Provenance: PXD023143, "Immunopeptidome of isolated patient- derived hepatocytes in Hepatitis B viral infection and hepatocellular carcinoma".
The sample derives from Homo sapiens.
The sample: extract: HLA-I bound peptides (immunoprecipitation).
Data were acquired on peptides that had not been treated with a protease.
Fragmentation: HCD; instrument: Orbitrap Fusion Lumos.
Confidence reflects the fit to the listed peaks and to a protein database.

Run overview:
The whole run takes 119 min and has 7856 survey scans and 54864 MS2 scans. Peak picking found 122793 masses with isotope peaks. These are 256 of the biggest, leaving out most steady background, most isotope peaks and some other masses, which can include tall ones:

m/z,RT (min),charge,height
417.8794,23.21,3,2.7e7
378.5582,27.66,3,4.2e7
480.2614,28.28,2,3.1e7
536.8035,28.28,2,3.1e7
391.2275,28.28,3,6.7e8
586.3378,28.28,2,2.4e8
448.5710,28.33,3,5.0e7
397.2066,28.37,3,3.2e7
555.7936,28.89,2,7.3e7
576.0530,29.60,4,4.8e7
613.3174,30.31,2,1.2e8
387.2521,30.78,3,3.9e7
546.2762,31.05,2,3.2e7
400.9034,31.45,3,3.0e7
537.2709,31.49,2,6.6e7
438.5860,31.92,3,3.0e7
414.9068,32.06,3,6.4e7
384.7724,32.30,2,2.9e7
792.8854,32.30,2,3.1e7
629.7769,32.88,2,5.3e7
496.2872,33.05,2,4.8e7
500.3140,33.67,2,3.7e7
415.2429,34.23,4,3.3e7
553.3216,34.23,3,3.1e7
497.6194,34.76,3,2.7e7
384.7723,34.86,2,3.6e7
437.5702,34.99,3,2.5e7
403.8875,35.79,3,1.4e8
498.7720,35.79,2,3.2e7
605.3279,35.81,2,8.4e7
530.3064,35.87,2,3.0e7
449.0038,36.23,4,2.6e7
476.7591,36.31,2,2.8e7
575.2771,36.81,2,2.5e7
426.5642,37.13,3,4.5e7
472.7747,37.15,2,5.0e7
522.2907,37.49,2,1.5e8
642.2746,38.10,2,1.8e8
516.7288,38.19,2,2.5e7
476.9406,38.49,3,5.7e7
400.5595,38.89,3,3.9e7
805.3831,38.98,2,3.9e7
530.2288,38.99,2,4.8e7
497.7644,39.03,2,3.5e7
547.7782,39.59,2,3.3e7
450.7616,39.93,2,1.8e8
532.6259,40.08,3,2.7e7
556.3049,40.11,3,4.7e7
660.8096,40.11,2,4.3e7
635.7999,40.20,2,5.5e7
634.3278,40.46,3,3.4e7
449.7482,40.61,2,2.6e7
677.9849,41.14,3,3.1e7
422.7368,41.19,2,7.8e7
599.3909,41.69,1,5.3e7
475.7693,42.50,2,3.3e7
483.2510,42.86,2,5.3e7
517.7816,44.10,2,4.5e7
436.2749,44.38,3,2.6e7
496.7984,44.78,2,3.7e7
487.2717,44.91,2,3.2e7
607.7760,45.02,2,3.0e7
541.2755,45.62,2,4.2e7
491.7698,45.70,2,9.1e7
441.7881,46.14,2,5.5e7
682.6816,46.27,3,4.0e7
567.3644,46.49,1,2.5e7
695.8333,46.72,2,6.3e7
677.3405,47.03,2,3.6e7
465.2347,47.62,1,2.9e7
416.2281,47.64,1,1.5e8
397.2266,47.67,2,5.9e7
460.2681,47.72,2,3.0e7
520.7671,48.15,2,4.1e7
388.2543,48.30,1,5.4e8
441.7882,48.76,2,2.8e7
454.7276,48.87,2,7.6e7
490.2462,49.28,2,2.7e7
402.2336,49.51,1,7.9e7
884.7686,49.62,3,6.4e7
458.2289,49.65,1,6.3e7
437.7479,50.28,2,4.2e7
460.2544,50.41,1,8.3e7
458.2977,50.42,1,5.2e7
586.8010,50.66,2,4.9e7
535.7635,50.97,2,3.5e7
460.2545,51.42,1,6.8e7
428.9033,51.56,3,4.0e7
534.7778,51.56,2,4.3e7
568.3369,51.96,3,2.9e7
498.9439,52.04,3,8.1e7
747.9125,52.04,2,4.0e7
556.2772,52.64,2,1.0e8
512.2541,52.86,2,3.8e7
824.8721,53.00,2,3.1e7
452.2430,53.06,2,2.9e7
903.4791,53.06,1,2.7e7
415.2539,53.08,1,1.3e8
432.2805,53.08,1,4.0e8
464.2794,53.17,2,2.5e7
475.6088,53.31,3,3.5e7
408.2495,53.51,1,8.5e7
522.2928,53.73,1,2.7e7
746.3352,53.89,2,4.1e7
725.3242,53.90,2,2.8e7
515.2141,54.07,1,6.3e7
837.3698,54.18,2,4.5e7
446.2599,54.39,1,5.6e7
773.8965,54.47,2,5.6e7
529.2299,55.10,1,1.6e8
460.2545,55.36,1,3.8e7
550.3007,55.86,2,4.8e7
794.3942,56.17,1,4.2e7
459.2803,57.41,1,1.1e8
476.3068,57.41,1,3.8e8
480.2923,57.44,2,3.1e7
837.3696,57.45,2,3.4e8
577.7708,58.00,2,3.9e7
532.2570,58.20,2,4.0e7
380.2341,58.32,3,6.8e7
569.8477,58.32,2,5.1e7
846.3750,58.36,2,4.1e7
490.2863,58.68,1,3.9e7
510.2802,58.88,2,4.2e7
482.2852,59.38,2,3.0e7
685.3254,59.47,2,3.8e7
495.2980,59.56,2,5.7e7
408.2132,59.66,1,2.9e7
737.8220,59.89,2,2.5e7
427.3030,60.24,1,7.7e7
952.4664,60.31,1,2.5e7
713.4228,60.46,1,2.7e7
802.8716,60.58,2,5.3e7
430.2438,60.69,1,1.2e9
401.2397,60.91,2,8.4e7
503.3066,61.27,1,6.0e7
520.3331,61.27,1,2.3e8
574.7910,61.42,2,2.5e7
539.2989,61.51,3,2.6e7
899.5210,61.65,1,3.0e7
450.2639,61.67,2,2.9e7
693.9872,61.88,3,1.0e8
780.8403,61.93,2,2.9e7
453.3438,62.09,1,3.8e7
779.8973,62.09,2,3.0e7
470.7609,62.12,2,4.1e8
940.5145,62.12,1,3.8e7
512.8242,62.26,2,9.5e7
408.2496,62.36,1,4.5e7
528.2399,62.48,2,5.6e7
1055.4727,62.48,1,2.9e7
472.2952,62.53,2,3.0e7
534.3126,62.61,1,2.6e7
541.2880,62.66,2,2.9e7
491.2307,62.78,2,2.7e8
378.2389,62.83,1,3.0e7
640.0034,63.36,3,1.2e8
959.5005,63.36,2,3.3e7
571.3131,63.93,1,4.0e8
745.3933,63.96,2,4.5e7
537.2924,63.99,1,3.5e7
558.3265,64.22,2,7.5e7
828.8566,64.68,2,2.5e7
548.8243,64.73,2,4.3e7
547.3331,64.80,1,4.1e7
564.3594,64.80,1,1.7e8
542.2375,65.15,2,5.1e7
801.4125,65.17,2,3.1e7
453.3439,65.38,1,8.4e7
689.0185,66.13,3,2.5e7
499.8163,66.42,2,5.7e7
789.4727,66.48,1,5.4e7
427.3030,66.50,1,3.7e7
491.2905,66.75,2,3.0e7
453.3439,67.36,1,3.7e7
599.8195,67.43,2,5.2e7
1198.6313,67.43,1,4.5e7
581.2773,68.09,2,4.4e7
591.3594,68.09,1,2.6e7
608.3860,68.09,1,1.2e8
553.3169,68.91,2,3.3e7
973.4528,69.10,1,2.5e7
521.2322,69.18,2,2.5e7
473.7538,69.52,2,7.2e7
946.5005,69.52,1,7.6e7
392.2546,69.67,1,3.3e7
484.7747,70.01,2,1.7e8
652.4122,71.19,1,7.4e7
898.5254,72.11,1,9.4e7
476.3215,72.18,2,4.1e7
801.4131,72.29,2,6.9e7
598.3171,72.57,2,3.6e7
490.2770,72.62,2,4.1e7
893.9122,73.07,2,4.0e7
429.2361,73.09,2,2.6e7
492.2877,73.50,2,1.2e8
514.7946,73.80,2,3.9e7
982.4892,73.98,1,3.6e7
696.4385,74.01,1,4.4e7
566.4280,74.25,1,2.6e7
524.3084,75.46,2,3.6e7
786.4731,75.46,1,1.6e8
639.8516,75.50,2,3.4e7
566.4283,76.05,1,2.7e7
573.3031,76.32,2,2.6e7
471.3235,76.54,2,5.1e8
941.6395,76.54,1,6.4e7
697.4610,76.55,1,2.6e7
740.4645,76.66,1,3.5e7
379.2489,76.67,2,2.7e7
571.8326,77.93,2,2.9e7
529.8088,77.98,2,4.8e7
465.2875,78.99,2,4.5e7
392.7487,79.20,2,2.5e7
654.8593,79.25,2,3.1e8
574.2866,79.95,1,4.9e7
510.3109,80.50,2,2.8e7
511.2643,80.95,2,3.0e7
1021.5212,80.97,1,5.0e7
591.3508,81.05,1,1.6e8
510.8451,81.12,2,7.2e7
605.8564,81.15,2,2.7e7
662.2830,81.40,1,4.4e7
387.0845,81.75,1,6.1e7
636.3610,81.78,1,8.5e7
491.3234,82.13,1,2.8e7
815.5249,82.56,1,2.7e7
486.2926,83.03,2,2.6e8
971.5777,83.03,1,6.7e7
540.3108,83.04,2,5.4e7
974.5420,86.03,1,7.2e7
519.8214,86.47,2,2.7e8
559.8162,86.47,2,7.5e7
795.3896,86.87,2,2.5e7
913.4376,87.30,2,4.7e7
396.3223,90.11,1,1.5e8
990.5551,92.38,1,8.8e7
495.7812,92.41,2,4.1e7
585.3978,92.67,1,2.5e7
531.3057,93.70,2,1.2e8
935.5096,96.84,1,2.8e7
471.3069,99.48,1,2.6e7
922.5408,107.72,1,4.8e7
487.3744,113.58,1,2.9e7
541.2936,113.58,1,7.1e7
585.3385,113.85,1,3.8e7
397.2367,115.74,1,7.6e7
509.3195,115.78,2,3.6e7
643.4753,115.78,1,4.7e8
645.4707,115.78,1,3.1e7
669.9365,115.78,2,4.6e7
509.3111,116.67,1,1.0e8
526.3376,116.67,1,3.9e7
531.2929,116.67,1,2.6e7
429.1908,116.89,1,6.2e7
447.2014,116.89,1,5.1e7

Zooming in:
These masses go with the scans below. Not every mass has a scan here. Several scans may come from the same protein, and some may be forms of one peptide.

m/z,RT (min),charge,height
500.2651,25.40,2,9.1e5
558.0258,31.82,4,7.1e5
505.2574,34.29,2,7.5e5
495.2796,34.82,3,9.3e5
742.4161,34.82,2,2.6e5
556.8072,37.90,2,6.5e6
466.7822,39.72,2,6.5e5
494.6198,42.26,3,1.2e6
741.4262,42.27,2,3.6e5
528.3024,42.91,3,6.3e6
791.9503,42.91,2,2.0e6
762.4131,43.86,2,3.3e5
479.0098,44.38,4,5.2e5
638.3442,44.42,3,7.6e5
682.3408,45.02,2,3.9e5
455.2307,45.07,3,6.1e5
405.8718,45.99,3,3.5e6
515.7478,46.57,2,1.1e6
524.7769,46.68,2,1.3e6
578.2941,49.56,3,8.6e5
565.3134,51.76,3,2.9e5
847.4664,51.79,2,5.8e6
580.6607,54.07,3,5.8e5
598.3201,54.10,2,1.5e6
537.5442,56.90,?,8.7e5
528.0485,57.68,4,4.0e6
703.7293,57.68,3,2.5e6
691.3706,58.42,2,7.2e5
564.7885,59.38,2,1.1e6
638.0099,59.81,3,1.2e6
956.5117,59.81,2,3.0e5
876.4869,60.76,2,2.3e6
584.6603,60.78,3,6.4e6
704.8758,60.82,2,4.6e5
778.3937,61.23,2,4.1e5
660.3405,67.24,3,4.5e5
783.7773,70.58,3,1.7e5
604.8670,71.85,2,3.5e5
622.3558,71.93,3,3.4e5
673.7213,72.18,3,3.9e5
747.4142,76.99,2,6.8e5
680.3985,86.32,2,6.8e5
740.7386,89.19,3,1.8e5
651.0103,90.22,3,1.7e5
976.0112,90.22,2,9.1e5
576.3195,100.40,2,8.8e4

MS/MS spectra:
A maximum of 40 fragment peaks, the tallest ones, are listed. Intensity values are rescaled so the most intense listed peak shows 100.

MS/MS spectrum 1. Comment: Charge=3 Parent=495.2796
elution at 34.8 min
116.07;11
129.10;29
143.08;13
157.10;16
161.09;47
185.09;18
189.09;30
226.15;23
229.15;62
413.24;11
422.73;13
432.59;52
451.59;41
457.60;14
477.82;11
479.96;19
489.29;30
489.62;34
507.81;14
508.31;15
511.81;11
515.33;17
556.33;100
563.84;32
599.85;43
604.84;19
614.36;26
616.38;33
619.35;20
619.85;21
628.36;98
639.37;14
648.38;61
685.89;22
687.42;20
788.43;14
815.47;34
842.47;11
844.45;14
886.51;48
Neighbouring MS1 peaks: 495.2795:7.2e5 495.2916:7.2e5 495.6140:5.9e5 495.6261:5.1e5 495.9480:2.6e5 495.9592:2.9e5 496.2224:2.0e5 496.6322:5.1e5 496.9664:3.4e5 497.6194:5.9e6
Suggested sequence: TSPSPKAGAATGRIVA [0.99]
Matched peaks: a(2) at 161.09, b(2) at 189.09, y(14)^3 at 432.59, y(11)^2 at 507.81, y(11)^2 iso1 at 508.31, y(5) at 515.33, y(12)^2 at 556.33, y(13)^2 at 599.85, y(6) at 616.38, y(14)-H2O^2 at 639.37, y(14)^2 at 648.38, y(7) at 687.42, y(9) at 815.47, y(10) at 886.51

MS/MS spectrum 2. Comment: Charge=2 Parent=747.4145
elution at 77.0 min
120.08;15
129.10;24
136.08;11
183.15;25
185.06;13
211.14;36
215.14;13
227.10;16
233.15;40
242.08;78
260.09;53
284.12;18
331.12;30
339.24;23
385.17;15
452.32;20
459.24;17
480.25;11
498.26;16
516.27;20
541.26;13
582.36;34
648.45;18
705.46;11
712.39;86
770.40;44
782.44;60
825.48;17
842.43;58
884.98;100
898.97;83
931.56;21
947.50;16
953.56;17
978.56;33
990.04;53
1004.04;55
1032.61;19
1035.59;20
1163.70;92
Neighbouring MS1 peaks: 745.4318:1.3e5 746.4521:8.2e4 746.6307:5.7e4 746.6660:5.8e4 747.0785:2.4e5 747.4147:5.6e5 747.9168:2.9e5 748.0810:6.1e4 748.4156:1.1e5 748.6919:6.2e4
Suggested sequence: DSGAPIKIPVGPETL [0.99]
Matched peaks: int. PI-CO at 183.15, b(2)-H2O at 185.06, int. PI at 211.14, y(2)-H2O at 215.14, int. PE at 227.10, y(2) at 233.15, b(3)-H2O at 242.08, b(3) at 260.09, int. GPE at 284.12, b(4) at 331.12, int. PIK at 339.24, int. GPET at 385.17, int. PIKI at 452.32, y(4) at 459.24, int. PVGPE at 480.25, y(5)-H2O at 498.26, y(5) at 516.27, b(6) at 541.26, y(11)^2 at 582.36, int. PIKIPV at 648.45, y(7) at 712.39, b(8) at 782.44, y(8) at 825.48, y(9) at 953.56, b(10) at 978.56, b(11) at 1035.59, y(11) at 1163.70

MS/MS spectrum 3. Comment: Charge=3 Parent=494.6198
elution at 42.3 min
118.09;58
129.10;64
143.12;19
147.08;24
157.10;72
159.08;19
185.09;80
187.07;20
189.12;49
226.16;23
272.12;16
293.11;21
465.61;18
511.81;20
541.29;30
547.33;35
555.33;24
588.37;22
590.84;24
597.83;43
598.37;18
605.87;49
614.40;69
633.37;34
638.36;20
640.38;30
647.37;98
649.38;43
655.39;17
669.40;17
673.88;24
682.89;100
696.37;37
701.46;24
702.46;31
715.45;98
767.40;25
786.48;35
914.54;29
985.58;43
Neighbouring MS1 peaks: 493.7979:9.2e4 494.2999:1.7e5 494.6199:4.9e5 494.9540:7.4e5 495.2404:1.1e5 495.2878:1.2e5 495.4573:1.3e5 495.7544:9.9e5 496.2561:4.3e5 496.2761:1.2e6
Suggested sequence: SPSPKAGAATGRIVAV [0.99]
Matched peaks: y(1) at 118.09, a(2) at 157.10, int. TG at 159.08, b(2) at 185.09, y(2) at 189.12, int. PK at 226.16, b(3) at 272.12, y(15)^3 at 465.61, b(12)^2 at 541.29, b(13)^2 at 597.83, y(13)^2 at 605.87, y(6) at 614.40, b(14)-H2O^2 at 638.36, y(14)-H2O^2 at 640.38, b(14)^2 at 647.37, y(14)^2 at 649.38, b(15)-H2O^2 at 673.88, b(15)^2 at 682.89, b(8) at 696.37, y(7) at 715.45, b(9) at 767.40, y(8) at 786.48, y(10) at 914.54, y(11) at 985.58

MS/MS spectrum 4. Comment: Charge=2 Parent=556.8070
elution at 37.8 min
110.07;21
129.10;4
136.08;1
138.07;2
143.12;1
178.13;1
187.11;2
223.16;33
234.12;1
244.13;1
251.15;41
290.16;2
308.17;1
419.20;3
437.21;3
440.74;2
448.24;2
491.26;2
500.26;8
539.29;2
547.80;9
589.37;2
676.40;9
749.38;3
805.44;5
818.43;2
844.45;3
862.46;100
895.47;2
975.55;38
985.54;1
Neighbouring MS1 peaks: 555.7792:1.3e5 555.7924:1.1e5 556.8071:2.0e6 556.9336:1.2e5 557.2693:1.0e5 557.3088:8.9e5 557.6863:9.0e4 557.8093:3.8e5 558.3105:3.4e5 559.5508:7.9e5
Suggested sequence: HLGESTVRTI [0.99]
Matched peaks: immonium H at 110.07, a(2) at 223.16, b(2) at 251.15, b(3)-H2O at 290.16, b(3) at 308.17, b(4)-H2O at 419.20, b(4) at 437.21, b(8)^2 at 440.74, b(9)^2 at 491.26, parent-H2O^2 at 547.80, y(5) at 589.37, y(6) at 676.40, y(7) at 805.44, y(8)-H2O at 844.45, y(8) at 862.46, y(9) at 975.55

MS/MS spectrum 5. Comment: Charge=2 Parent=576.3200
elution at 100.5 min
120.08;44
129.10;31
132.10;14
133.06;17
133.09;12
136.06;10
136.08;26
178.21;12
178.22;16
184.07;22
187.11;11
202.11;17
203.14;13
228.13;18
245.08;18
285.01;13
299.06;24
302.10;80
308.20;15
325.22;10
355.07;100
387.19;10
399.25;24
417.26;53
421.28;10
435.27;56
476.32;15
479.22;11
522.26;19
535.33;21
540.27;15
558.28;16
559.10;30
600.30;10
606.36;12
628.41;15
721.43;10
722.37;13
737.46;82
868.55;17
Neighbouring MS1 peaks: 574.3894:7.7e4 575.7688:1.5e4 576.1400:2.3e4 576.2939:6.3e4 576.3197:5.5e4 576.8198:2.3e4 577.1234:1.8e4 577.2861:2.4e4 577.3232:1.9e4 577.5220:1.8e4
Suggested sequence: DEGLPPILNAL [0.99]
Matched peaks: y(1) at 132.10, y(2) at 203.14, b(2) at 245.08, b(3) at 302.10, int. LPP at 308.20, int. LPPI at 421.28, int. PPILN at 535.33, int. PPILNA at 606.36, b(7) at 722.37, y(7) at 737.46

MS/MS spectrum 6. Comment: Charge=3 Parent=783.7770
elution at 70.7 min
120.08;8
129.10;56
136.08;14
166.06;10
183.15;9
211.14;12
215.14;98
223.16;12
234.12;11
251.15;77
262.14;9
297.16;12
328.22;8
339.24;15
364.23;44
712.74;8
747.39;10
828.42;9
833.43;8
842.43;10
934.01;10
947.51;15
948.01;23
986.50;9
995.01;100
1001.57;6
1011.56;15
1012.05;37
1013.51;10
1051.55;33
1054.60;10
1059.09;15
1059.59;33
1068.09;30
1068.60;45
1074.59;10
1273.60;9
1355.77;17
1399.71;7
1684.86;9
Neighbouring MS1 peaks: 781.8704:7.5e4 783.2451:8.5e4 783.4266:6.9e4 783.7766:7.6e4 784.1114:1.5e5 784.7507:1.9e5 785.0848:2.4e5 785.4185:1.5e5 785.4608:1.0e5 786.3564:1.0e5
Suggested sequence: DGTEGLVRGQKVLDSGAPIKIPV [0.90]
Matched peaks: y(2) at 215.14, y(3) at 328.22, int. PIK at 339.24, b(8) at 828.42, b(17)-H2O^2 at 833.43, b(17)^2 at 842.43, b(19)^2 at 947.51, b(19)^2 iso1 at 948.01, b(20)^2 at 1011.56, b(10) at 1013.51, b(21)-H2O^2 at 1059.09, b(21)-NH3^2 at 1059.59, b(21)^2 at 1068.09, b(21)^2 iso1 at 1068.60

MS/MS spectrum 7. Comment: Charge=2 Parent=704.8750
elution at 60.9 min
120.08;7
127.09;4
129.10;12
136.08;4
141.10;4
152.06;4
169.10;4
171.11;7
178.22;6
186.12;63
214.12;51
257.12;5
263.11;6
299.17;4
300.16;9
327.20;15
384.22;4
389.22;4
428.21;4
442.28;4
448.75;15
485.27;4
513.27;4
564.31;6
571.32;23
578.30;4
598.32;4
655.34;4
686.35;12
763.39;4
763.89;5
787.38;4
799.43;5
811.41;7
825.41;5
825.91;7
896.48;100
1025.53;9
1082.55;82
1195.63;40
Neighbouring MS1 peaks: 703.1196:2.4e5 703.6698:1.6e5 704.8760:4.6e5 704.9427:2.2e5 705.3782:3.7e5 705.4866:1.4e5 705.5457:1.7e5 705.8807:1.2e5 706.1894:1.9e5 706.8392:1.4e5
Suggested sequence: NVIGEPIDERGPI [0.99]
Matched peaks: int. IG at 171.11, a(2) at 186.12, b(2) at 214.12, int. IGE at 300.16, b(3) at 327.20, b(4) at 384.22, y(4) at 442.28, y(8)^2 at 448.75, a(5) at 485.27, b(5) at 513.27, y(5) at 571.32, y(11)^2 at 598.32, y(6) at 686.35, y(7) at 799.43, y(8) at 896.48, y(9) at 1025.53, y(10) at 1082.55, y(11) at 1195.63

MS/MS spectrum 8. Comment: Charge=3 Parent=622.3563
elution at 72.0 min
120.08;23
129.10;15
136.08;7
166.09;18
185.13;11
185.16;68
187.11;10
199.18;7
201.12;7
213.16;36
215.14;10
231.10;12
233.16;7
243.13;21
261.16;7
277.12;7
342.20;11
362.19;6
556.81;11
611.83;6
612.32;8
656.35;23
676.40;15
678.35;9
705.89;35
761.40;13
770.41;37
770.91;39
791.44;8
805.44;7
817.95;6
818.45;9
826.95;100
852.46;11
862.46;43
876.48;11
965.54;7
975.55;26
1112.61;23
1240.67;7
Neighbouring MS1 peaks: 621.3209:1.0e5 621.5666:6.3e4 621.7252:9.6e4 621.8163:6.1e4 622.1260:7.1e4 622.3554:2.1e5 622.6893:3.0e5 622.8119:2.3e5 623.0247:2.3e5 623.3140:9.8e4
Compared with scan 4, the neutral mass is about 752.45 Da heavier. Shared peaks include scan 4's y(6), y(7), y(8) and y(9).
Suggested sequence: LVLEVAQHLGESTVRTI [0.99]
Matched peaks: a(2) at 185.16, int. TV at 201.12, b(2) at 213.16, y(2)-H2O at 215.14, int. LE at 243.13, int. VLE at 342.20, y(10)^2 at 556.81, y(11)-H2O^2 at 611.83, y(11)-NH3^2 at 612.32, y(12)^2 at 656.35, y(6) at 676.40, y(13)^2 at 705.89, y(14)-H2O^2 at 761.40, y(14)^2 at 770.41, y(14)^2 iso1 at 770.91, y(7) at 805.44, y(15)-H2O^2 at 817.95, y(15)-H2O^2 iso1 at 818.45, y(15)^2 at 826.95, y(8) at 862.46, y(16)^2 at 876.48, y(9) at 975.55, y(10) at 1112.61, y(11) at 1240.67

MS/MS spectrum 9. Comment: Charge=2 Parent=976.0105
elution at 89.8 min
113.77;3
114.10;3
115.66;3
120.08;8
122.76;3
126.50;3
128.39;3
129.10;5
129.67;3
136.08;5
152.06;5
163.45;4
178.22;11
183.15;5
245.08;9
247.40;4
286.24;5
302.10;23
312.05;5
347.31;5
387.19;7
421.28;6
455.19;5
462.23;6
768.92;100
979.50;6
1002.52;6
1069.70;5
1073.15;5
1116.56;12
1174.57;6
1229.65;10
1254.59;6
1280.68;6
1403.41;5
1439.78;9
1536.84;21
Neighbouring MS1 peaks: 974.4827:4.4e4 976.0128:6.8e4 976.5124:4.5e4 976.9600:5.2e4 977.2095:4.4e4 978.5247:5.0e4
Against scan 5, this peptide measures about 799.38 Da heavier. Shared peaks include scan 5's b(2) and b(3). Moved by the same mass: scan 5's y(2) to 1002.52 (y(9) here), y(7) to 1536.84 (y(14) here).
Suggested sequence: DEGLPPILNALEVQGRET [0.90]
Matched peaks: b(2) at 245.08, b(3) at 302.10, int. LPPI at 421.28, y(4) at 462.23, y(14)^2 at 768.92, y(9) at 1002.52, y(10) at 1116.56, y(11) at 1229.65, y(13) at 1439.78, y(14) at 1536.84

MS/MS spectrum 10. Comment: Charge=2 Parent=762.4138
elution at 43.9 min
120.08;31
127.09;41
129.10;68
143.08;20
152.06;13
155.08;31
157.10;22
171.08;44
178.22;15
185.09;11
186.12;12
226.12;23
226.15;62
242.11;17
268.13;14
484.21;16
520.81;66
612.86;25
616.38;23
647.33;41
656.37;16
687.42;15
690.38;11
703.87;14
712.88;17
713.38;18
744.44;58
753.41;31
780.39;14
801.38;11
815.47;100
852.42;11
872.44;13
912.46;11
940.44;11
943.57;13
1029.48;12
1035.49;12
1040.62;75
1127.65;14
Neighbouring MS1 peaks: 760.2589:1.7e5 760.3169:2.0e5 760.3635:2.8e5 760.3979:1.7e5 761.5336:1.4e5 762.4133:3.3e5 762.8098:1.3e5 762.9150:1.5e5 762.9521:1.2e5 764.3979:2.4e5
Suggested sequence: [-17.0265]-QTSPSPKAGAATGRIV [0.99]
Matched peaks: int. AA at 143.08, a(2) at 185.09, int. PK at 226.15, b(5) at 484.21, y(11)^2 at 520.81, y(13)^2 at 612.86, y(6) at 616.38, b(14)^2 at 647.33, y(14)^2 at 656.37, y(7) at 687.42, b(15)^2 at 703.87, y(8) at 744.44, parent-H2O^2 at 753.41, b(8) at 780.39, y(9) at 815.47, y(10) at 943.57, y(11) at 1040.62, y(12) at 1127.65

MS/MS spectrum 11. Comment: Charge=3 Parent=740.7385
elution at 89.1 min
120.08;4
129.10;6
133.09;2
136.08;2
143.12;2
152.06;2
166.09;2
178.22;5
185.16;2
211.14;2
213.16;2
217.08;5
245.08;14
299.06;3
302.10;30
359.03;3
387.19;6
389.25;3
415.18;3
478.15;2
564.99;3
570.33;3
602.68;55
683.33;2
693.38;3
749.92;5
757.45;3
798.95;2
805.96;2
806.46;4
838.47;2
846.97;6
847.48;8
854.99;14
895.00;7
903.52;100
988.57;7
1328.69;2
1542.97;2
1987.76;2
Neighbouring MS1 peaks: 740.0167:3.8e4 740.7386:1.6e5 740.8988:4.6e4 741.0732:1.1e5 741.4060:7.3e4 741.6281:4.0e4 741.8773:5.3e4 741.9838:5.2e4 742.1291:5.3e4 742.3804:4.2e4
Relative to scan 9, this peptide measures about 269.19 Da heavier. The peaks in common include that scan's b(2) and b(3). Moved by the same mass, divided by the ion's charge: that scan's y(14)^2 to 903.52 (y(16)^2 here).
Suggested sequence: DEGLPPILNALEVQGRETRL [0.90]
Matched peaks: int. LP at 211.14, a(2) at 217.08, b(2) at 245.08, b(3) at 302.10, a(4) at 387.19, y(3) at 389.25, b(4) at 415.18, y(12)^2 at 693.38, y(13)^2 at 749.92, y(14)^2 at 806.46, y(15)^2 at 854.99, y(16)-NH3^2 at 895.00, y(16)^2 at 903.52, y(18)^2 at 988.57

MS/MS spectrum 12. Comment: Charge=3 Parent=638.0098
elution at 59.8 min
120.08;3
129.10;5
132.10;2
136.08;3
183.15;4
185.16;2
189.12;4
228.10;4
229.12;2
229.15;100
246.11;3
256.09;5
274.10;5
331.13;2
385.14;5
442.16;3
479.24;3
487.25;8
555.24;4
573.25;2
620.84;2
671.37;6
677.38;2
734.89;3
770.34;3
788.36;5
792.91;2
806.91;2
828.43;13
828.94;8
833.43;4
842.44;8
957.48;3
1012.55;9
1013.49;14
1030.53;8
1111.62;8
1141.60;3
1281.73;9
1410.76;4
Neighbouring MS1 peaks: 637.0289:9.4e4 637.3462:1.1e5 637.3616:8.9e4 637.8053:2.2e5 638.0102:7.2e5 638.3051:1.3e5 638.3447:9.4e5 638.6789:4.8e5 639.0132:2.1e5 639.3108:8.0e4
Against scan 6, this peptide measures about 437.30 Da lighter. Shared peaks include scan 6's b(8), b(10) and b(17)^2.
Suggested sequence: DGTEGLVRGQKVLDSGAPI [0.99]
Matched peaks: y(1) at 132.10, int. LD at 229.12, y(2) at 229.15, a(3) at 246.11, b(3)-H2O at 256.09, b(3) at 274.10, int. DSGA at 331.13, b(4)-H2O at 385.14, b(5)-H2O at 442.16, b(6)-H2O at 555.24, b(6) at 573.25, b(12)^2 at 620.84, b(13)^2 at 677.38, b(14)^2 at 734.89, b(16)^2 at 806.91, b(8) at 828.43, b(17)-H2O^2 at 833.43, b(17)^2 at 842.44, b(10) at 1013.49, b(11) at 1141.60

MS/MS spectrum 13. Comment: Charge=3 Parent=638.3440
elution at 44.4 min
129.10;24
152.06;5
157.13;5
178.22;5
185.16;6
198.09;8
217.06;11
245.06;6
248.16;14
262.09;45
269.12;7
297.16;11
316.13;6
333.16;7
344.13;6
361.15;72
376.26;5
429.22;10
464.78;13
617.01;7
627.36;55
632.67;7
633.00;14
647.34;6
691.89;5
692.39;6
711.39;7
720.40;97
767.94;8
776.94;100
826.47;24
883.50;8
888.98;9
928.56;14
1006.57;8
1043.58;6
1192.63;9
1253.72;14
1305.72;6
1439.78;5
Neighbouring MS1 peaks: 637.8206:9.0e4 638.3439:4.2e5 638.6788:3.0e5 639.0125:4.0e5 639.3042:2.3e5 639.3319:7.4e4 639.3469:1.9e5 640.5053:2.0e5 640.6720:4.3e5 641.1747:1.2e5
Suggested sequence: M[+15.9949]NVIGEPIDERGPIKTK [0.99]
Matched peaks: y(1)-H2O at 129.10, b(2)-CH4SO at 198.09, b(2)-NH3 at 245.06, y(2) at 248.16, b(2) at 262.09, b(3)-CH4SO at 297.16, a(3) at 333.16, b(3)-NH3 at 344.13, b(3) at 361.15, y(3) at 376.26, y(8)^2 at 464.78, parent-CH4SO^3 at 617.01, y(11)^2 at 627.36, parent-NH3^3 at 632.67, parent-NH3^3 iso1 at 633.00, y(12)^2 at 691.89, y(12)^2 iso1 at 692.39, y(13)-H2O^2 at 711.39, y(13)^2 at 720.40, y(14)-H2O^2 at 767.94, y(14)^2 at 776.94, y(15)^2 at 826.47, y(8) at 928.56, y(9) at 1043.58, y(11) at 1253.72, y(13) at 1439.78

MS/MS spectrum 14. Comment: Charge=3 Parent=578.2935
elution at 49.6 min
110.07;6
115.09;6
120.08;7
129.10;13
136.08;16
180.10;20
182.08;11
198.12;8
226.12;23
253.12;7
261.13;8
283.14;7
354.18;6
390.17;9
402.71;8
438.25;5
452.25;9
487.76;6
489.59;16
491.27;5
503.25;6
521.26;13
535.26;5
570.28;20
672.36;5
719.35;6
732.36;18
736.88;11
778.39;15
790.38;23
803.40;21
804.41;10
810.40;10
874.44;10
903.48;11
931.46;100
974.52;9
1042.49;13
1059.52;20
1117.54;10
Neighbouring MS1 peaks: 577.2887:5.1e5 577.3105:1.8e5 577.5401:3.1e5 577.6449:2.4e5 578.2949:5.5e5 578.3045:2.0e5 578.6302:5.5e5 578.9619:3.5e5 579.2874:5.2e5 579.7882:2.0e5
Suggested sequence: IM[+15.9949]ELINNVAKAHGGYS [0.90]
Matched peaks: immonium H at 110.07, immonium Y at 136.08, b(2) at 261.13, b(3) at 390.17, b(4) at 503.25, y(13)^2 at 672.36, y(7) at 719.35, y(14)^2 at 736.88, y(15)-CH4SO^2 at 778.39, y(8) at 790.38, y(15)^2 at 810.40, y(11) at 1117.54

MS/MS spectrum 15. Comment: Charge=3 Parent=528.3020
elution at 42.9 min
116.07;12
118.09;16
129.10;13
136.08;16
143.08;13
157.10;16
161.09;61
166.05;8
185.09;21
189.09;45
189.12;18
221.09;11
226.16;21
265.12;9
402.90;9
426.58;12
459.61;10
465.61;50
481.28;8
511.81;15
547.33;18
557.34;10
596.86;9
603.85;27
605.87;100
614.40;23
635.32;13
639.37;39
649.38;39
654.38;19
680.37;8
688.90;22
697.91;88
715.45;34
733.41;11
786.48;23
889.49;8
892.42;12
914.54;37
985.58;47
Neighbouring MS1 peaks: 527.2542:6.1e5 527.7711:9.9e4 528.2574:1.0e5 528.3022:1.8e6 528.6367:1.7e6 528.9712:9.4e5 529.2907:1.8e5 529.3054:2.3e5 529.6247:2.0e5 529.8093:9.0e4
Relative to scan 1, this peptide measures about 99.07 Da heavier. Shared peaks include scan 1's b(2). Moved by the same mass: that scan's y(5) to 614.40 (y(6) here), y(6) to 715.45 (y(7) here), y(7) to 786.48 (y(8) here), y(9) to 914.54 (y(10) here), y(10) to 985.58 (y(11) here).
Suggested sequence: TSPSPKAGAATGRIVAV [0.99]
Matched peaks: y(1) at 118.09, int. AA at 143.08, int. SP-CO at 157.10, a(2) at 161.09, int. SP at 185.09, b(2) at 189.09, y(2) at 189.12, int. PK at 226.16, y(15)^3 at 465.61, int. PSPKA at 481.28, y(12)^2 at 557.34, y(13)-H2O^2 at 596.86, y(13)^2 at 605.87, y(6) at 614.40, y(14)^2 at 649.38, y(15)-H2O^2 at 688.90, y(15)^2 at 697.91, y(7) at 715.45, b(16)^2 at 733.41, y(8) at 786.48, y(10) at 914.54, y(11) at 985.58

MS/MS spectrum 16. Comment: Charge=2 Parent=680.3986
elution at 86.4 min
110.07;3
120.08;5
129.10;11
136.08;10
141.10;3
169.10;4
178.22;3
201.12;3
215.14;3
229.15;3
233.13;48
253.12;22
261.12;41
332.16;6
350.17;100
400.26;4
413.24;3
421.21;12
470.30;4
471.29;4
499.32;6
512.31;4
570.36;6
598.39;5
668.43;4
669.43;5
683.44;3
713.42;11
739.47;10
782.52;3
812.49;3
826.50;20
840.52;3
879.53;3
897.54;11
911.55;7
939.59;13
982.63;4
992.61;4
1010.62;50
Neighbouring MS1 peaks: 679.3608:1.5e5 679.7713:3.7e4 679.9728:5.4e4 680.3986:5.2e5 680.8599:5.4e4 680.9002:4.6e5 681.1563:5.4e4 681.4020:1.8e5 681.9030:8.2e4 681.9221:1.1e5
Suggested sequence: TGIKVVDLLAPYA [0.99]
Matched peaks: immonium Y at 136.08, int. AP-CO at 141.10, int. AP at 169.10, int. PY-CO at 233.13, y(2) at 253.12, int. PY at 261.12, y(3)-H2O at 332.16, y(3) at 350.17, b(4) at 400.26, int. DLLA at 413.24, y(4) at 421.21, b(9)^2 at 470.30, b(5) at 499.32, b(6) at 598.39, b(7) at 713.42, b(8) at 826.50, b(9) at 939.59, a(10) at 982.63, b(10)-H2O at 992.61, b(10) at 1010.62

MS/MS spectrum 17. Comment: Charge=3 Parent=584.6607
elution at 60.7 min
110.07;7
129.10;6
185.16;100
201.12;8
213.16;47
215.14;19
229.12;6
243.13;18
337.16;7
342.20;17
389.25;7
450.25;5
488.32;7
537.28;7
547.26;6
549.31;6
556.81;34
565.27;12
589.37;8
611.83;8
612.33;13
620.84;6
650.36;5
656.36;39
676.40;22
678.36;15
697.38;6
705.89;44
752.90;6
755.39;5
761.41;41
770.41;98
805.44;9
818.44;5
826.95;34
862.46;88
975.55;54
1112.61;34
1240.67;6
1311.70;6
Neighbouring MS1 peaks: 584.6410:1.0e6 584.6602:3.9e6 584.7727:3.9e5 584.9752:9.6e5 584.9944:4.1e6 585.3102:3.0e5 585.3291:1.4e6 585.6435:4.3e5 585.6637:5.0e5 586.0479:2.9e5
Against scan 8, the neutral mass is about 113.09 Da lighter. The peaks in common include that scan's y(9), y(10), y(10)^2, y(11), y(12)^2, y(13)^2, y(14)^2 and y(15)^2.
Suggested sequence: VLEVAQHLGESTVRTI [0.99]
Matched peaks: immonium H at 110.07, a(2) at 185.16, int. TV at 201.12, b(2) at 213.16, y(2)-H2O at 215.14, int. EV at 229.12, int. LE at 243.13, int. AQH at 337.16, b(3) at 342.20, y(3) at 389.25, int. AQHL at 450.25, y(4) at 488.32, y(10)^2 at 556.81, y(5) at 589.37, y(11)-H2O^2 at 611.83, y(11)-NH3^2 at 612.33, y(11)^2 at 620.84, y(12)^2 at 656.36, y(6) at 676.40, y(13)^2 at 705.89, y(14)-H2O^2 at 761.41, y(14)^2 at 770.41, y(7) at 805.44, y(15)-NH3^2 at 818.44, y(15)^2 at 826.95, y(8) at 862.46, y(9) at 975.55, y(10) at 1112.61, y(11) at 1240.67, y(12) at 1311.70

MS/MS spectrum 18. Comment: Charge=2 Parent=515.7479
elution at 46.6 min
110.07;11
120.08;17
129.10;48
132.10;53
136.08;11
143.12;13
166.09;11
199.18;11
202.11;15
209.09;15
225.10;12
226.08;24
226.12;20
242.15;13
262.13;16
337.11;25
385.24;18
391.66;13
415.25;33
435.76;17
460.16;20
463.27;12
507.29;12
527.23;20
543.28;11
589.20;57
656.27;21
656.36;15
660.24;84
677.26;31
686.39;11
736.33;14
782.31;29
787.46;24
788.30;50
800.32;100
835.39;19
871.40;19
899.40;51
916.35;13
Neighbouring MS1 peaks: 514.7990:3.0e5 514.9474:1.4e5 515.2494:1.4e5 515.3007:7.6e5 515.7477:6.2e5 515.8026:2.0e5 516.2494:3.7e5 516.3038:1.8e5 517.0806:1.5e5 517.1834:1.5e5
Suggested sequence: HEM[+15.9949]IESGVI [0.99]
Matched peaks: immonium H at 110.07, y(1) at 132.10, b(7)-H2O^2 at 391.66, b(4) at 527.23, b(5) at 656.27, b(7)-CH4SO at 736.33, b(7)-H2O at 782.31, b(7) at 800.32, b(8)-CH4SO at 835.39, a(8) at 871.40, b(8) at 899.40

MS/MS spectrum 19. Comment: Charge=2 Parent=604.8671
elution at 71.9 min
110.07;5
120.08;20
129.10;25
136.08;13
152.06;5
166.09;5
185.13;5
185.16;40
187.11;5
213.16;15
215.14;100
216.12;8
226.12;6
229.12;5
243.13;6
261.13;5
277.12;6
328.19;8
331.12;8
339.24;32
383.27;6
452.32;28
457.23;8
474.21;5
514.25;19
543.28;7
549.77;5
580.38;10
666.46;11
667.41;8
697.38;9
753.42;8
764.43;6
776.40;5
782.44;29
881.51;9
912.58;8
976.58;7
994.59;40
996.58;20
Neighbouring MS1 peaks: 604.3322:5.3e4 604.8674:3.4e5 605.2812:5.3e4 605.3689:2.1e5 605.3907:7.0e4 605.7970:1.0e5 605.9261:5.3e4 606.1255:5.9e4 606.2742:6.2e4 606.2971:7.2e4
Suggested sequence: VLDSGAPIKIPV [0.99]
Matched peaks: a(2) at 185.16, b(2) at 213.16, y(2) at 215.14, int. GAP at 226.12, int. LD at 229.12, b(3) at 328.19, int. DSGA at 331.12, int. PIK at 339.24, int. PIKI at 452.32, b(6) at 543.28, y(6) at 666.46, b(8) at 753.42, b(9) at 881.51, b(10)-H2O at 976.58, b(10) at 994.59, y(10) at 996.58

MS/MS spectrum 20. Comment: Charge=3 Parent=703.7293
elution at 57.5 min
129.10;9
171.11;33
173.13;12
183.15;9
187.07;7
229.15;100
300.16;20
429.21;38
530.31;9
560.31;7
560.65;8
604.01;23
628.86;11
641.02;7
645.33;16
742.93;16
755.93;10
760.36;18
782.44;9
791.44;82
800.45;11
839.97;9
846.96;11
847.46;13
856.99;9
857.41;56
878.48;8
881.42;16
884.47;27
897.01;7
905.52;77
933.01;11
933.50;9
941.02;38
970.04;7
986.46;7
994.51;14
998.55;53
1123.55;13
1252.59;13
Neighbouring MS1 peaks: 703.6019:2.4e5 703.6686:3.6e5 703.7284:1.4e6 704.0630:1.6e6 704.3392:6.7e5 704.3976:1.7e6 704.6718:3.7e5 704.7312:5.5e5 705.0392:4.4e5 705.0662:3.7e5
Suggested sequence: IGEPIDERGPIKTKQFAPI [0.90]
Matched peaks: b(2) at 171.11, int. GE at 187.07, y(2) at 229.15, b(3) at 300.16, y(16)^3 at 604.01, y(13)^2 at 742.93, y(14)-H2O^2 at 791.44, y(14)^2 at 800.45, y(15)^2 at 856.99, y(16)-NH3^2 at 897.01, y(16)^2 at 905.52, b(17)^2 at 941.02, y(17)^2 at 970.04, y(18)^2 at 998.55

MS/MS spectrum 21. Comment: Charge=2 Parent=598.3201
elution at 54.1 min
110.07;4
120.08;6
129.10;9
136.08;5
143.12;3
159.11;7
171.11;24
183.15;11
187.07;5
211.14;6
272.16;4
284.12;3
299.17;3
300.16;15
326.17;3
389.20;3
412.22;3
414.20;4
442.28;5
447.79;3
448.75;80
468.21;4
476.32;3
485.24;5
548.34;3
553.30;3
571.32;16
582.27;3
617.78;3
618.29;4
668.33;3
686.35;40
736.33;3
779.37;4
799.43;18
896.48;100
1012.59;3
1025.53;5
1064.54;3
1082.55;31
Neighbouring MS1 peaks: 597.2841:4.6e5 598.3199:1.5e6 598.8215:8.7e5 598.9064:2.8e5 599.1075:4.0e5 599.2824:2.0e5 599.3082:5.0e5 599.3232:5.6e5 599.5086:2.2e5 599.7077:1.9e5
Relative to scan 7, the neutral mass is about 213.11 Da lighter. Recurring here: that scan's y(4), y(5), y(6), y(7), y(8), y(8)^2, y(9) and y(10). Shifted by that mass: scan 7's b(4) to 171.11 (b(2) here), b(5) to 300.16 (b(3) here).
Suggested sequence: IGEPIDERGPI [0.99]
Matched peaks: a(2) at 143.12, b(2) at 171.11, int. GE at 187.07, y(2)-H2O at 211.14, a(3) at 272.16, int. GEP at 284.12, b(3) at 300.16, int. PID at 326.17, y(4) at 442.28, y(8)^2 at 448.75, y(5) at 571.32, y(6)-H2O at 668.33, y(6) at 686.35, y(7) at 799.43, y(8) at 896.48, y(9) at 1025.53, b(10) at 1064.54, y(10) at 1082.55

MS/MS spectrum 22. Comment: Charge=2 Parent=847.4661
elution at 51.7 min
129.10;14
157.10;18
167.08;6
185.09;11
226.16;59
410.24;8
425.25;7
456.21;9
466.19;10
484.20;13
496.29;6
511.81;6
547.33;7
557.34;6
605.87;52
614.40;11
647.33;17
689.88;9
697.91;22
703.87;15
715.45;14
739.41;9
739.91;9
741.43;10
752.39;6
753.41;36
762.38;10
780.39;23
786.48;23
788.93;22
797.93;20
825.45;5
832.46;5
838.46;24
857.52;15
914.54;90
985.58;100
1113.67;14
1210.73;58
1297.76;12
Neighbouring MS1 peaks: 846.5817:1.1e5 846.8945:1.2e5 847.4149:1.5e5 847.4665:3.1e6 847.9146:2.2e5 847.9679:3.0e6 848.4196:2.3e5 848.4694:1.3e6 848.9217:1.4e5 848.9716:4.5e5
Compared with scan 10, the neutral mass is about 170.10 Da heavier. The peaks in common include that scan's b(5), b(8), b(14)^2 and b(15)^2. Moved by the same mass: that scan's y(6) to 786.48 (y(8) here), y(7) to 857.52 (y(9) here), y(8) to 914.54 (y(10) here), y(9) to 985.58 (y(11) here), y(10) to 1113.67 (y(12) here).
Suggested sequence: [-17.0265]-QTSPSPKAGAATGRIVAV [0.99]
Matched peaks: a(2) at 185.09, int. PK at 226.16, int. PSPK at 410.24, int. PKAGA at 425.25, a(5) at 456.21, b(5)-H2O at 466.19, b(5) at 484.20, int. PKAGAA at 496.29, y(12)^2 at 557.34, y(13)^2 at 605.87, y(6) at 614.40, b(14)^2 at 647.33, y(15)^2 at 697.91, b(15)^2 at 703.87, y(7) at 715.45, y(16)^2 at 741.43, a(8) at 752.39, b(16)^2 at 753.41, b(8)-H2O at 762.38, b(8) at 780.39, y(8) at 786.48, b(17)^2 at 788.93, parent-H2O^2 at 838.46, y(9) at 857.52, y(10) at 914.54, y(11) at 985.58, y(12) at 1113.67, y(13) at 1210.73, y(14) at 1297.76

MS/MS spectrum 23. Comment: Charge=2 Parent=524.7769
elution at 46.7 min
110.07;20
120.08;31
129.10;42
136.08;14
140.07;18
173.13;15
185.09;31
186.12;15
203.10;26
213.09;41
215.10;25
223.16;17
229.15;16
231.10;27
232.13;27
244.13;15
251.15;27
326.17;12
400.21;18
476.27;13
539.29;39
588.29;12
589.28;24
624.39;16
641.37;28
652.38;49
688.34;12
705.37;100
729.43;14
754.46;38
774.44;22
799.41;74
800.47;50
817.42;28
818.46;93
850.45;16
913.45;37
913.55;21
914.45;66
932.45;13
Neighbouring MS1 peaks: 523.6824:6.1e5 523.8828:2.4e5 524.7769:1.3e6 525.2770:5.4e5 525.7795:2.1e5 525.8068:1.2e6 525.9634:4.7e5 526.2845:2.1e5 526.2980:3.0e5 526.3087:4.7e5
Suggested sequence: ETLGRIM[+15.9949]NV [0.90]
Matched peaks: a(2) at 203.10, b(2)-H2O at 213.09, y(2)-NH3 at 215.10, b(2) at 231.10, y(2) at 232.13, b(3)-H2O at 326.17, b(7)-H2O^2 at 400.21, b(5)-H2O at 539.29, y(6)-CH4SO at 641.37, b(6)-H2O at 652.38, y(6)-NH3 at 688.34, y(6) at 705.37, y(7)-CH4SO at 754.46, b(7)-H2O at 799.41, b(7) at 817.42, y(7) at 818.46, b(8)-H2O at 913.45, b(8)-NH3 at 914.45

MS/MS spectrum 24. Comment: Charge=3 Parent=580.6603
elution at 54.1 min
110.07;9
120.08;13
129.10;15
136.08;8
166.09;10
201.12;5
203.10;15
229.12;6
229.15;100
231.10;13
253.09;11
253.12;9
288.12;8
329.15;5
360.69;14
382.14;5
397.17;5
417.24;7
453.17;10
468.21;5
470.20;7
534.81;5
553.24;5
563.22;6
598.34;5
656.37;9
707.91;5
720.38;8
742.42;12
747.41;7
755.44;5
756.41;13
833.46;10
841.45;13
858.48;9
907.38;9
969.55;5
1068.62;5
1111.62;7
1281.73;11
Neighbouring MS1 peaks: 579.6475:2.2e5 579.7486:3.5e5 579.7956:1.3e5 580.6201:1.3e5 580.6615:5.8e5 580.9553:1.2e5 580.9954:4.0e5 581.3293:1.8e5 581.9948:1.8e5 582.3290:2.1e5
Against scan 12, this peptide measures about 172.05 Da lighter. Recurring here: that scan's y(2). Shifted by that mass, divided by the ion's charge: scan 12's b(8) to 656.37 (b(6) here), b(10) to 841.45 (b(8) here), b(11) to 969.55 (b(9) here), b(12)^2 to 534.81 (b(10)^2 here), b(17)^2 to 756.41 (b(15)^2 here).
Suggested sequence: TEGLVRGQKVLDSGAPI [0.90]
Matched peaks: int. LD-CO at 201.12, a(2) at 203.10, int. LD at 229.12, y(2) at 229.15, b(2) at 231.10, b(3) at 288.12, b(10)^2 at 534.81, b(6) at 656.37, b(15)-H2O^2 at 747.41, y(15)^2 at 755.44, b(15)^2 at 756.41, b(8) at 841.45, b(9) at 969.55, b(10) at 1068.62

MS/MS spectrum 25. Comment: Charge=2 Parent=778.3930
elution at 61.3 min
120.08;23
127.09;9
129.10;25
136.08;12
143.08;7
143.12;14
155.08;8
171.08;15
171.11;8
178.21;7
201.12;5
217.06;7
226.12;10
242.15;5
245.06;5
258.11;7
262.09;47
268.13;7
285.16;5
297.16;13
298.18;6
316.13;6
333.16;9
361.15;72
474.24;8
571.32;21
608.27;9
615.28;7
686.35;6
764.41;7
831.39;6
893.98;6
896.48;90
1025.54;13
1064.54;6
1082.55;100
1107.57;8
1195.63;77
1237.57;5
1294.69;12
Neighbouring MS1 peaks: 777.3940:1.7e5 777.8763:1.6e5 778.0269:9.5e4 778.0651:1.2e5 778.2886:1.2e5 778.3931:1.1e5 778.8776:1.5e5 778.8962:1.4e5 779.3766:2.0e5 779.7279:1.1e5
Relative to scan 13, this peptide measures about 357.24 Da lighter. Recurring here: scan 13's b(2) and b(3). Moved by the same mass: that scan's y(8) to 571.32 (y(5) here), y(9) to 686.35 (y(6) here), y(11) to 896.48 (y(8) here), y(13) to 1082.55 (y(10) here).
Suggested sequence: M[+15.9949]NVIGEPIDERGPI [0.99]
Matched peaks: int. GP-CO at 127.09, int. IG-CO at 143.12, int. GP at 155.08, int. IG at 171.11, b(2)-NH3 at 245.06, b(2) at 262.09, b(3)-CH4SO at 297.16, a(3) at 333.16, b(3) at 361.15, b(4) at 474.24, y(5) at 571.32, y(6) at 686.35, y(8) at 896.48, y(10)-H2O at 1064.54, y(10) at 1082.55, y(11) at 1195.63, y(12) at 1294.69

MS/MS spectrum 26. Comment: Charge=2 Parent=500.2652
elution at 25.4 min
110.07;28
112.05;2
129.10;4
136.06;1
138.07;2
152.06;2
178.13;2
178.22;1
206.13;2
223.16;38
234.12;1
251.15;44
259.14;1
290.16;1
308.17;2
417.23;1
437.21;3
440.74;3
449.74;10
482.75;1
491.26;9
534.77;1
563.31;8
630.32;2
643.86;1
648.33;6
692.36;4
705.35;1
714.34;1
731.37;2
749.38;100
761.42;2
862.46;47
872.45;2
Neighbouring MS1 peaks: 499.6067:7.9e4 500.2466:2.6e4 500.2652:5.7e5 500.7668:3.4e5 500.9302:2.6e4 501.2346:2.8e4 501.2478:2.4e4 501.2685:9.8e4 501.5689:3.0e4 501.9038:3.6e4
Against scan 4, the neutral mass is about 113.08 Da lighter. Shared peaks include scan 4's b(2), b(3), b(4) and b(8)^2. Shifted by that mass: scan 4's y(6) to 563.31 (y(5) here), y(7) to 692.36 (y(6) here), y(8) to 749.38 (y(7) here), y(9) to 862.46 (y(8) here).
Suggested sequence: HLGESTVRT [0.99]
Matched peaks: immonium H at 110.07, a(2) at 223.16, b(2) at 251.15, y(2)-NH3 at 259.14, b(3)-H2O at 290.16, b(3) at 308.17, b(4) at 437.21, b(8)^2 at 440.74, parent-H2O^2 at 491.26, y(5) at 563.31, y(6) at 692.36, y(7)-H2O at 731.37, y(7) at 749.38, y(8) at 862.46

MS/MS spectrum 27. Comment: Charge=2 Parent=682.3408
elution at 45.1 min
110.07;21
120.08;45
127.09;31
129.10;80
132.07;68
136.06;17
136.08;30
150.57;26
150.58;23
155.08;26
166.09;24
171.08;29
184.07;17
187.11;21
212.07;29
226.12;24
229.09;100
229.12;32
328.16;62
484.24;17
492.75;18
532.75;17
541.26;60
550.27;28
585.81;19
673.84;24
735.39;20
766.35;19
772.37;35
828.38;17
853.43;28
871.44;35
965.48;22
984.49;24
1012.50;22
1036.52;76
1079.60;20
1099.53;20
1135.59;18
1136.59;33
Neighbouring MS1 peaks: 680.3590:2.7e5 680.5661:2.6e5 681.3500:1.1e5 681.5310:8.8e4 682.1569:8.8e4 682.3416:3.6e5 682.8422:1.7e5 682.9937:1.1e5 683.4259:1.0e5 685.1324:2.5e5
Suggested sequence: NNVAKAHGGYSVF [0.99]
Matched peaks: immonium H at 110.07, immonium F at 120.08, immonium Y at 136.08, y(1) at 166.09, int. SV at 187.11, b(2)-NH3 at 212.07, b(2) at 229.09, b(3) at 328.16, b(11)-H2O^2 at 541.26, b(11)^2 at 550.27, b(7) at 735.39, y(7) at 766.35, y(9) at 965.48, b(10) at 1012.50, y(10) at 1036.52, b(11) at 1099.53, y(11) at 1135.59

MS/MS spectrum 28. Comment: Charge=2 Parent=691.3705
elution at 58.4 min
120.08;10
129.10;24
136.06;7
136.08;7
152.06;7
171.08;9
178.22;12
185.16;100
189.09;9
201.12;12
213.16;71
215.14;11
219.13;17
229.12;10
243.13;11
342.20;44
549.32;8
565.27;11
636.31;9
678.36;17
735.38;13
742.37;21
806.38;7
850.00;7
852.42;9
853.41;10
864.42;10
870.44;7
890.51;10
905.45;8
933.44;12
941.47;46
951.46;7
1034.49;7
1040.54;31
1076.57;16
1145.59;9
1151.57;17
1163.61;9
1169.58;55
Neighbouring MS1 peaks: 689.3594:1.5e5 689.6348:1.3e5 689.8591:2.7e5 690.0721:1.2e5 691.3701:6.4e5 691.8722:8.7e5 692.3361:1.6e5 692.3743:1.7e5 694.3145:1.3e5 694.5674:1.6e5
Relative to scan 17, this peptide measures about 370.23 Da lighter. Recurring here: scan 17's b(2) and b(3). Moved by the same mass: scan 17's y(5) to 219.13 (y(2) here), y(10) to 742.37 (y(7) here), y(11) to 870.44 (y(8) here), y(12) to 941.47 (y(9) here).
Suggested sequence: VLEVAQHLGESTV [0.99]
Matched peaks: int. ST-H2O at 171.08, a(2) at 185.16, int. ST at 189.09, y(2)-H2O at 201.12, b(2) at 213.16, int. LE-CO at 215.14, y(2) at 219.13, int. EV at 229.12, int. LE at 243.13, b(3) at 342.20, y(7) at 742.37, y(8)-H2O at 852.42, y(8)-NH3 at 853.41, y(8) at 870.44, b(8) at 890.51, y(9) at 941.47, y(10) at 1040.54, b(10) at 1076.57, b(11)-H2O at 1145.59, y(11)-H2O at 1151.57, b(11) at 1163.61, y(11) at 1169.58

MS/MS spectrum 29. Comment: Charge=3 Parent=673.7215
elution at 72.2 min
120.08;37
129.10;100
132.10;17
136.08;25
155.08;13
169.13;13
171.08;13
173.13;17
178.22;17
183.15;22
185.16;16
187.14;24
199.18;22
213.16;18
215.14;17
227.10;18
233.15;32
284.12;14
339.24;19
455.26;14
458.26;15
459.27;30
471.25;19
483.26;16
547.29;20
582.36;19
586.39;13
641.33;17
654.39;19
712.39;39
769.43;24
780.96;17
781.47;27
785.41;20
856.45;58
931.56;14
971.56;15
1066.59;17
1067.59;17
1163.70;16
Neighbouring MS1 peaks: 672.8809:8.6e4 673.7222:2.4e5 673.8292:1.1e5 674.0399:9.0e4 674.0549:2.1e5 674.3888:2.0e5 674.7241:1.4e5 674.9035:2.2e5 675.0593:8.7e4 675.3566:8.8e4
Compared with scan 2, this peptide measures about 525.33 Da heavier. Shared peaks include scan 2's y(2), y(7), y(11) and y(11)^2. Shifted by that mass: that scan's b(3) to 785.41 (b(8) here), b(4) to 856.45 (b(9) here), b(6) to 1066.59 (b(11) here).
Suggested sequence: GQKVLDSGAPIKIPVGPETL [0.90]
Matched peaks: y(1) at 132.10, y(2)-H2O at 215.14, y(2) at 233.15, int. GPE at 284.12, int. PIK at 339.24, y(11)^2 at 582.36, b(13)^2 at 654.39, y(7) at 712.39, b(16)^2 at 780.96, b(8) at 785.41, b(9) at 856.45, b(11) at 1066.59, b(11) iso1 at 1067.59, y(11) at 1163.70

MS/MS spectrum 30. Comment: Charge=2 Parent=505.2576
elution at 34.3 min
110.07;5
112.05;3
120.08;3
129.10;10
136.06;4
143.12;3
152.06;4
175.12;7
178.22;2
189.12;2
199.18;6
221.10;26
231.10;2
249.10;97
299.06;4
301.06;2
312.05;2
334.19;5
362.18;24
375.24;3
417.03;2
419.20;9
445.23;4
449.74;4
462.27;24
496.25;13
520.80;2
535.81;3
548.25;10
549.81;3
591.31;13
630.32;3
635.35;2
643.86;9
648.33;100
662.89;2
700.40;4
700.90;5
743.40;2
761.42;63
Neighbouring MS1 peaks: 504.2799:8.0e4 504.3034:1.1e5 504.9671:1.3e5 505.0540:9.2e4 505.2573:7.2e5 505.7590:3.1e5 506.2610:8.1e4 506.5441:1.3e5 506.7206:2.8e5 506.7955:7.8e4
Suggested sequence: [-17.0265]-QHLGESTVR [0.99]
Matched peaks: immonium H at 110.07, y(1) at 175.12, a(2) at 221.10, b(2) at 249.10, a(3) at 334.19, b(3) at 362.18, y(3) at 375.24, b(4) at 419.20, y(8)^2 at 449.74, y(4) at 462.27, parent-H2O^2 at 496.25, b(5) at 548.25, y(5) at 591.31, y(6)-H2O at 630.32, y(6) at 648.33, y(7)-H2O at 743.40, y(7) at 761.42

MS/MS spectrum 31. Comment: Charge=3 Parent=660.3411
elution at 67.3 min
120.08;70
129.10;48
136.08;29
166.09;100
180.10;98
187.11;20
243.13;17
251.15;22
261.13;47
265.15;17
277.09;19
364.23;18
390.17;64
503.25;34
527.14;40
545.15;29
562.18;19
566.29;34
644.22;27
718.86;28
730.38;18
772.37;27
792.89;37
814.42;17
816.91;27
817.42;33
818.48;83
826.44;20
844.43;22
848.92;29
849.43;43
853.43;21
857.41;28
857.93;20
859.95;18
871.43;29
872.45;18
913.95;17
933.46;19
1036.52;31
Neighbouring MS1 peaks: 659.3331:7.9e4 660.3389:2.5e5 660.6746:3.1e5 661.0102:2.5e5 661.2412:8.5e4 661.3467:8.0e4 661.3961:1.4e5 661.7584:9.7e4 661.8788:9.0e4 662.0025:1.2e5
Compared with scan 14, this peptide measures about 246.14 Da heavier. Recurring here: that scan's b(2), b(3) and b(4). Moved by the same mass, divided by the ion's charge: that scan's y(8) to 1036.52 (y(10) here), y(14)^2 to 859.95 (y(16)^2 here), y(15)^2 to 933.46 (y(17)^2 here).
Suggested sequence: IM[+15.9949]ELINNVAKAHGGYSVF [0.99]
Matched peaks: immonium F at 120.08, immonium Y at 136.08, y(1) at 166.09, int. SV at 187.11, int. EL at 243.13, b(2) at 261.13, y(2) at 265.15, int. M[+15.9949]E at 277.09, b(3) at 390.17, b(4) at 503.25, b(6) at 730.38, b(15)^2 at 814.42, b(7) at 844.43, b(16)-H2O^2 at 848.92, b(16)-H2O^2 iso1 at 849.43, b(16)^2 at 857.93, y(16)^2 at 859.95, y(17)^2 at 933.46, y(10) at 1036.52

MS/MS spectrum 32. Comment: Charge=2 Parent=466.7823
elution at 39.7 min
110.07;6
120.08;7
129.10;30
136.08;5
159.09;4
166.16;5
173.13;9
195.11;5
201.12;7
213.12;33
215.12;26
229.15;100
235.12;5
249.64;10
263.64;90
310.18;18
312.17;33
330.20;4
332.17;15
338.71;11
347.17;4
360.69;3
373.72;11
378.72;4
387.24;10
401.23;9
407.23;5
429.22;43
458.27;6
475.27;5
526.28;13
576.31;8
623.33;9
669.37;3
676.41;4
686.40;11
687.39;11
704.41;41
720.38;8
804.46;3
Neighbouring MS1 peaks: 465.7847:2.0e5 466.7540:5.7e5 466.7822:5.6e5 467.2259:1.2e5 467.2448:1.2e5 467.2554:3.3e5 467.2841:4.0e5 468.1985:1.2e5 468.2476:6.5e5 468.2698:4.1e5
Suggested sequence: KTKQFAPI [0.90]
Matched peaks: immonium F at 120.08, b(2)-NH3 at 213.12, y(2) at 229.15, int. QFA at 347.17, b(7)^2 at 401.23, parent-NH3^2 at 458.27, int. KQFA at 475.27, a(6) at 676.41, b(6)-H2O at 686.40, b(6)-NH3 at 687.39, b(6) at 704.41, y(7) at 804.46

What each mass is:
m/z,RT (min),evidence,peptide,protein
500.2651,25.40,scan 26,HLGESTVRT,ATP5F1B
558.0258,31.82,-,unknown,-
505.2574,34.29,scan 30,[-17.0265]-QHLGESTVR,ATP5F1B
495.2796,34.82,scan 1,TSPSPKAGAATGRIVA,ATP5F1B
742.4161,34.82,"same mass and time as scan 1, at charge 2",TSPSPKAGAATGRIVA,ATP5F1B
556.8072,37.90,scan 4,HLGESTVRTI,ATP5F1B
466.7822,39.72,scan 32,KTKQFAPI,ATP5F1B
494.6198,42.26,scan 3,SPSPKAGAATGRIVAV,ATP5F1B
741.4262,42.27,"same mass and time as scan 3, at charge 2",SPSPKAGAATGRIVAV,ATP5F1B
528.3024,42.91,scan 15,TSPSPKAGAATGRIVAV,ATP5F1B
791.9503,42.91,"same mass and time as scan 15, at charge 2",TSPSPKAGAATGRIVAV,ATP5F1B
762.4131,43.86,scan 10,[-17.0265]-QTSPSPKAGAATGRIV,ATP5F1B
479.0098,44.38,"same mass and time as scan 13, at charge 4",M[+15.9949]NVIGEPIDERGPIKTK,ATP5F1B
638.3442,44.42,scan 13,M[+15.9949]NVIGEPIDERGPIKTK,ATP5F1B
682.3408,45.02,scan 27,NNVAKAHGGYSVF,ATP5F1B
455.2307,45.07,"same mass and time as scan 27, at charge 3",NNVAKAHGGYSVF,ATP5F1B
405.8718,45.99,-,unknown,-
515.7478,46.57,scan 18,HEM[+15.9949]IESGVI,ATP5F1B
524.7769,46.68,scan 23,ETLGRIM[+15.9949]NV,ATP5F1B
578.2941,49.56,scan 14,IM[+15.9949]ELINNVAKAHGGYS,ATP5F1B
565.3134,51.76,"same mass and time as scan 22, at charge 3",[-17.0265]-QTSPSPKAGAATGRIVAV,ATP5F1B
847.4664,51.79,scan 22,[-17.0265]-QTSPSPKAGAATGRIVAV,ATP5F1B
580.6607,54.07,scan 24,TEGLVRGQKVLDSGAPI,ATP5F1B
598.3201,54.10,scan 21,IGEPIDERGPI,ATP5F1B
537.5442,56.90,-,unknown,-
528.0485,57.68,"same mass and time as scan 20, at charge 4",IGEPIDERGPIKTKQFAPI,ATP5F1B
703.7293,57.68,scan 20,IGEPIDERGPIKTKQFAPI,ATP5F1B
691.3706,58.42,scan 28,VLEVAQHLGESTV,ATP5F1B
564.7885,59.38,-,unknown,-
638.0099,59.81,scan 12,DGTEGLVRGQKVLDSGAPI,ATP5F1B
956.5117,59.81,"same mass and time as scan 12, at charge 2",DGTEGLVRGQKVLDSGAPI,ATP5F1B
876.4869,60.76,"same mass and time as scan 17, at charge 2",VLEVAQHLGESTVRTI,ATP5F1B
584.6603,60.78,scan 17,VLEVAQHLGESTVRTI,ATP5F1B
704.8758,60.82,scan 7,NVIGEPIDERGPI,ATP5F1B
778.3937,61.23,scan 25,M[+15.9949]NVIGEPIDERGPI,ATP5F1B
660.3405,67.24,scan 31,IM[+15.9949]ELINNVAKAHGGYSVF,ATP5F1B
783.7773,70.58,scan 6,DGTEGLVRGQKVLDSGAPIKIPV,ATP5F1B
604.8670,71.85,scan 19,VLDSGAPIKIPV,ATP5F1B
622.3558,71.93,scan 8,LVLEVAQHLGESTVRTI,ATP5F1B
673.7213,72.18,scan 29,GQKVLDSGAPIKIPVGPETL,ATP5F1B
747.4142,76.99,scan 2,DSGAPIKIPVGPETL,ATP5F1B
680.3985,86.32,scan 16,TGIKVVDLLAPYA,ATP5F1B
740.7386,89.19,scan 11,DEGLPPILNALEVQGRETRL,ATP5F1B
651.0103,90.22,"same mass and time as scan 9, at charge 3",DEGLPPILNALEVQGRET,ATP5F1B
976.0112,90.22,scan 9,DEGLPPILNALEVQGRET,ATP5F1B
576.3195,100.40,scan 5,DEGLPPILNAL,ATP5F1B

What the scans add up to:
- Scans 1, 2, 3, 4, 5, 6, 7, 8, 9, 10, 11, 12, 13, 14, 15, 16, 17, 18, 19, 20, 21, 22, 23, 24, 25, 26, 27, 28, 29, 30, 31 and 32: 32 peptides of ATP synthase F(1) complex subunit beta, mitochondrial (ATP5F1B, P06576). These scans cover residues 49-66, 76-111, 114-166, 185-197, 216-233 and 248-256 of its 529 residues.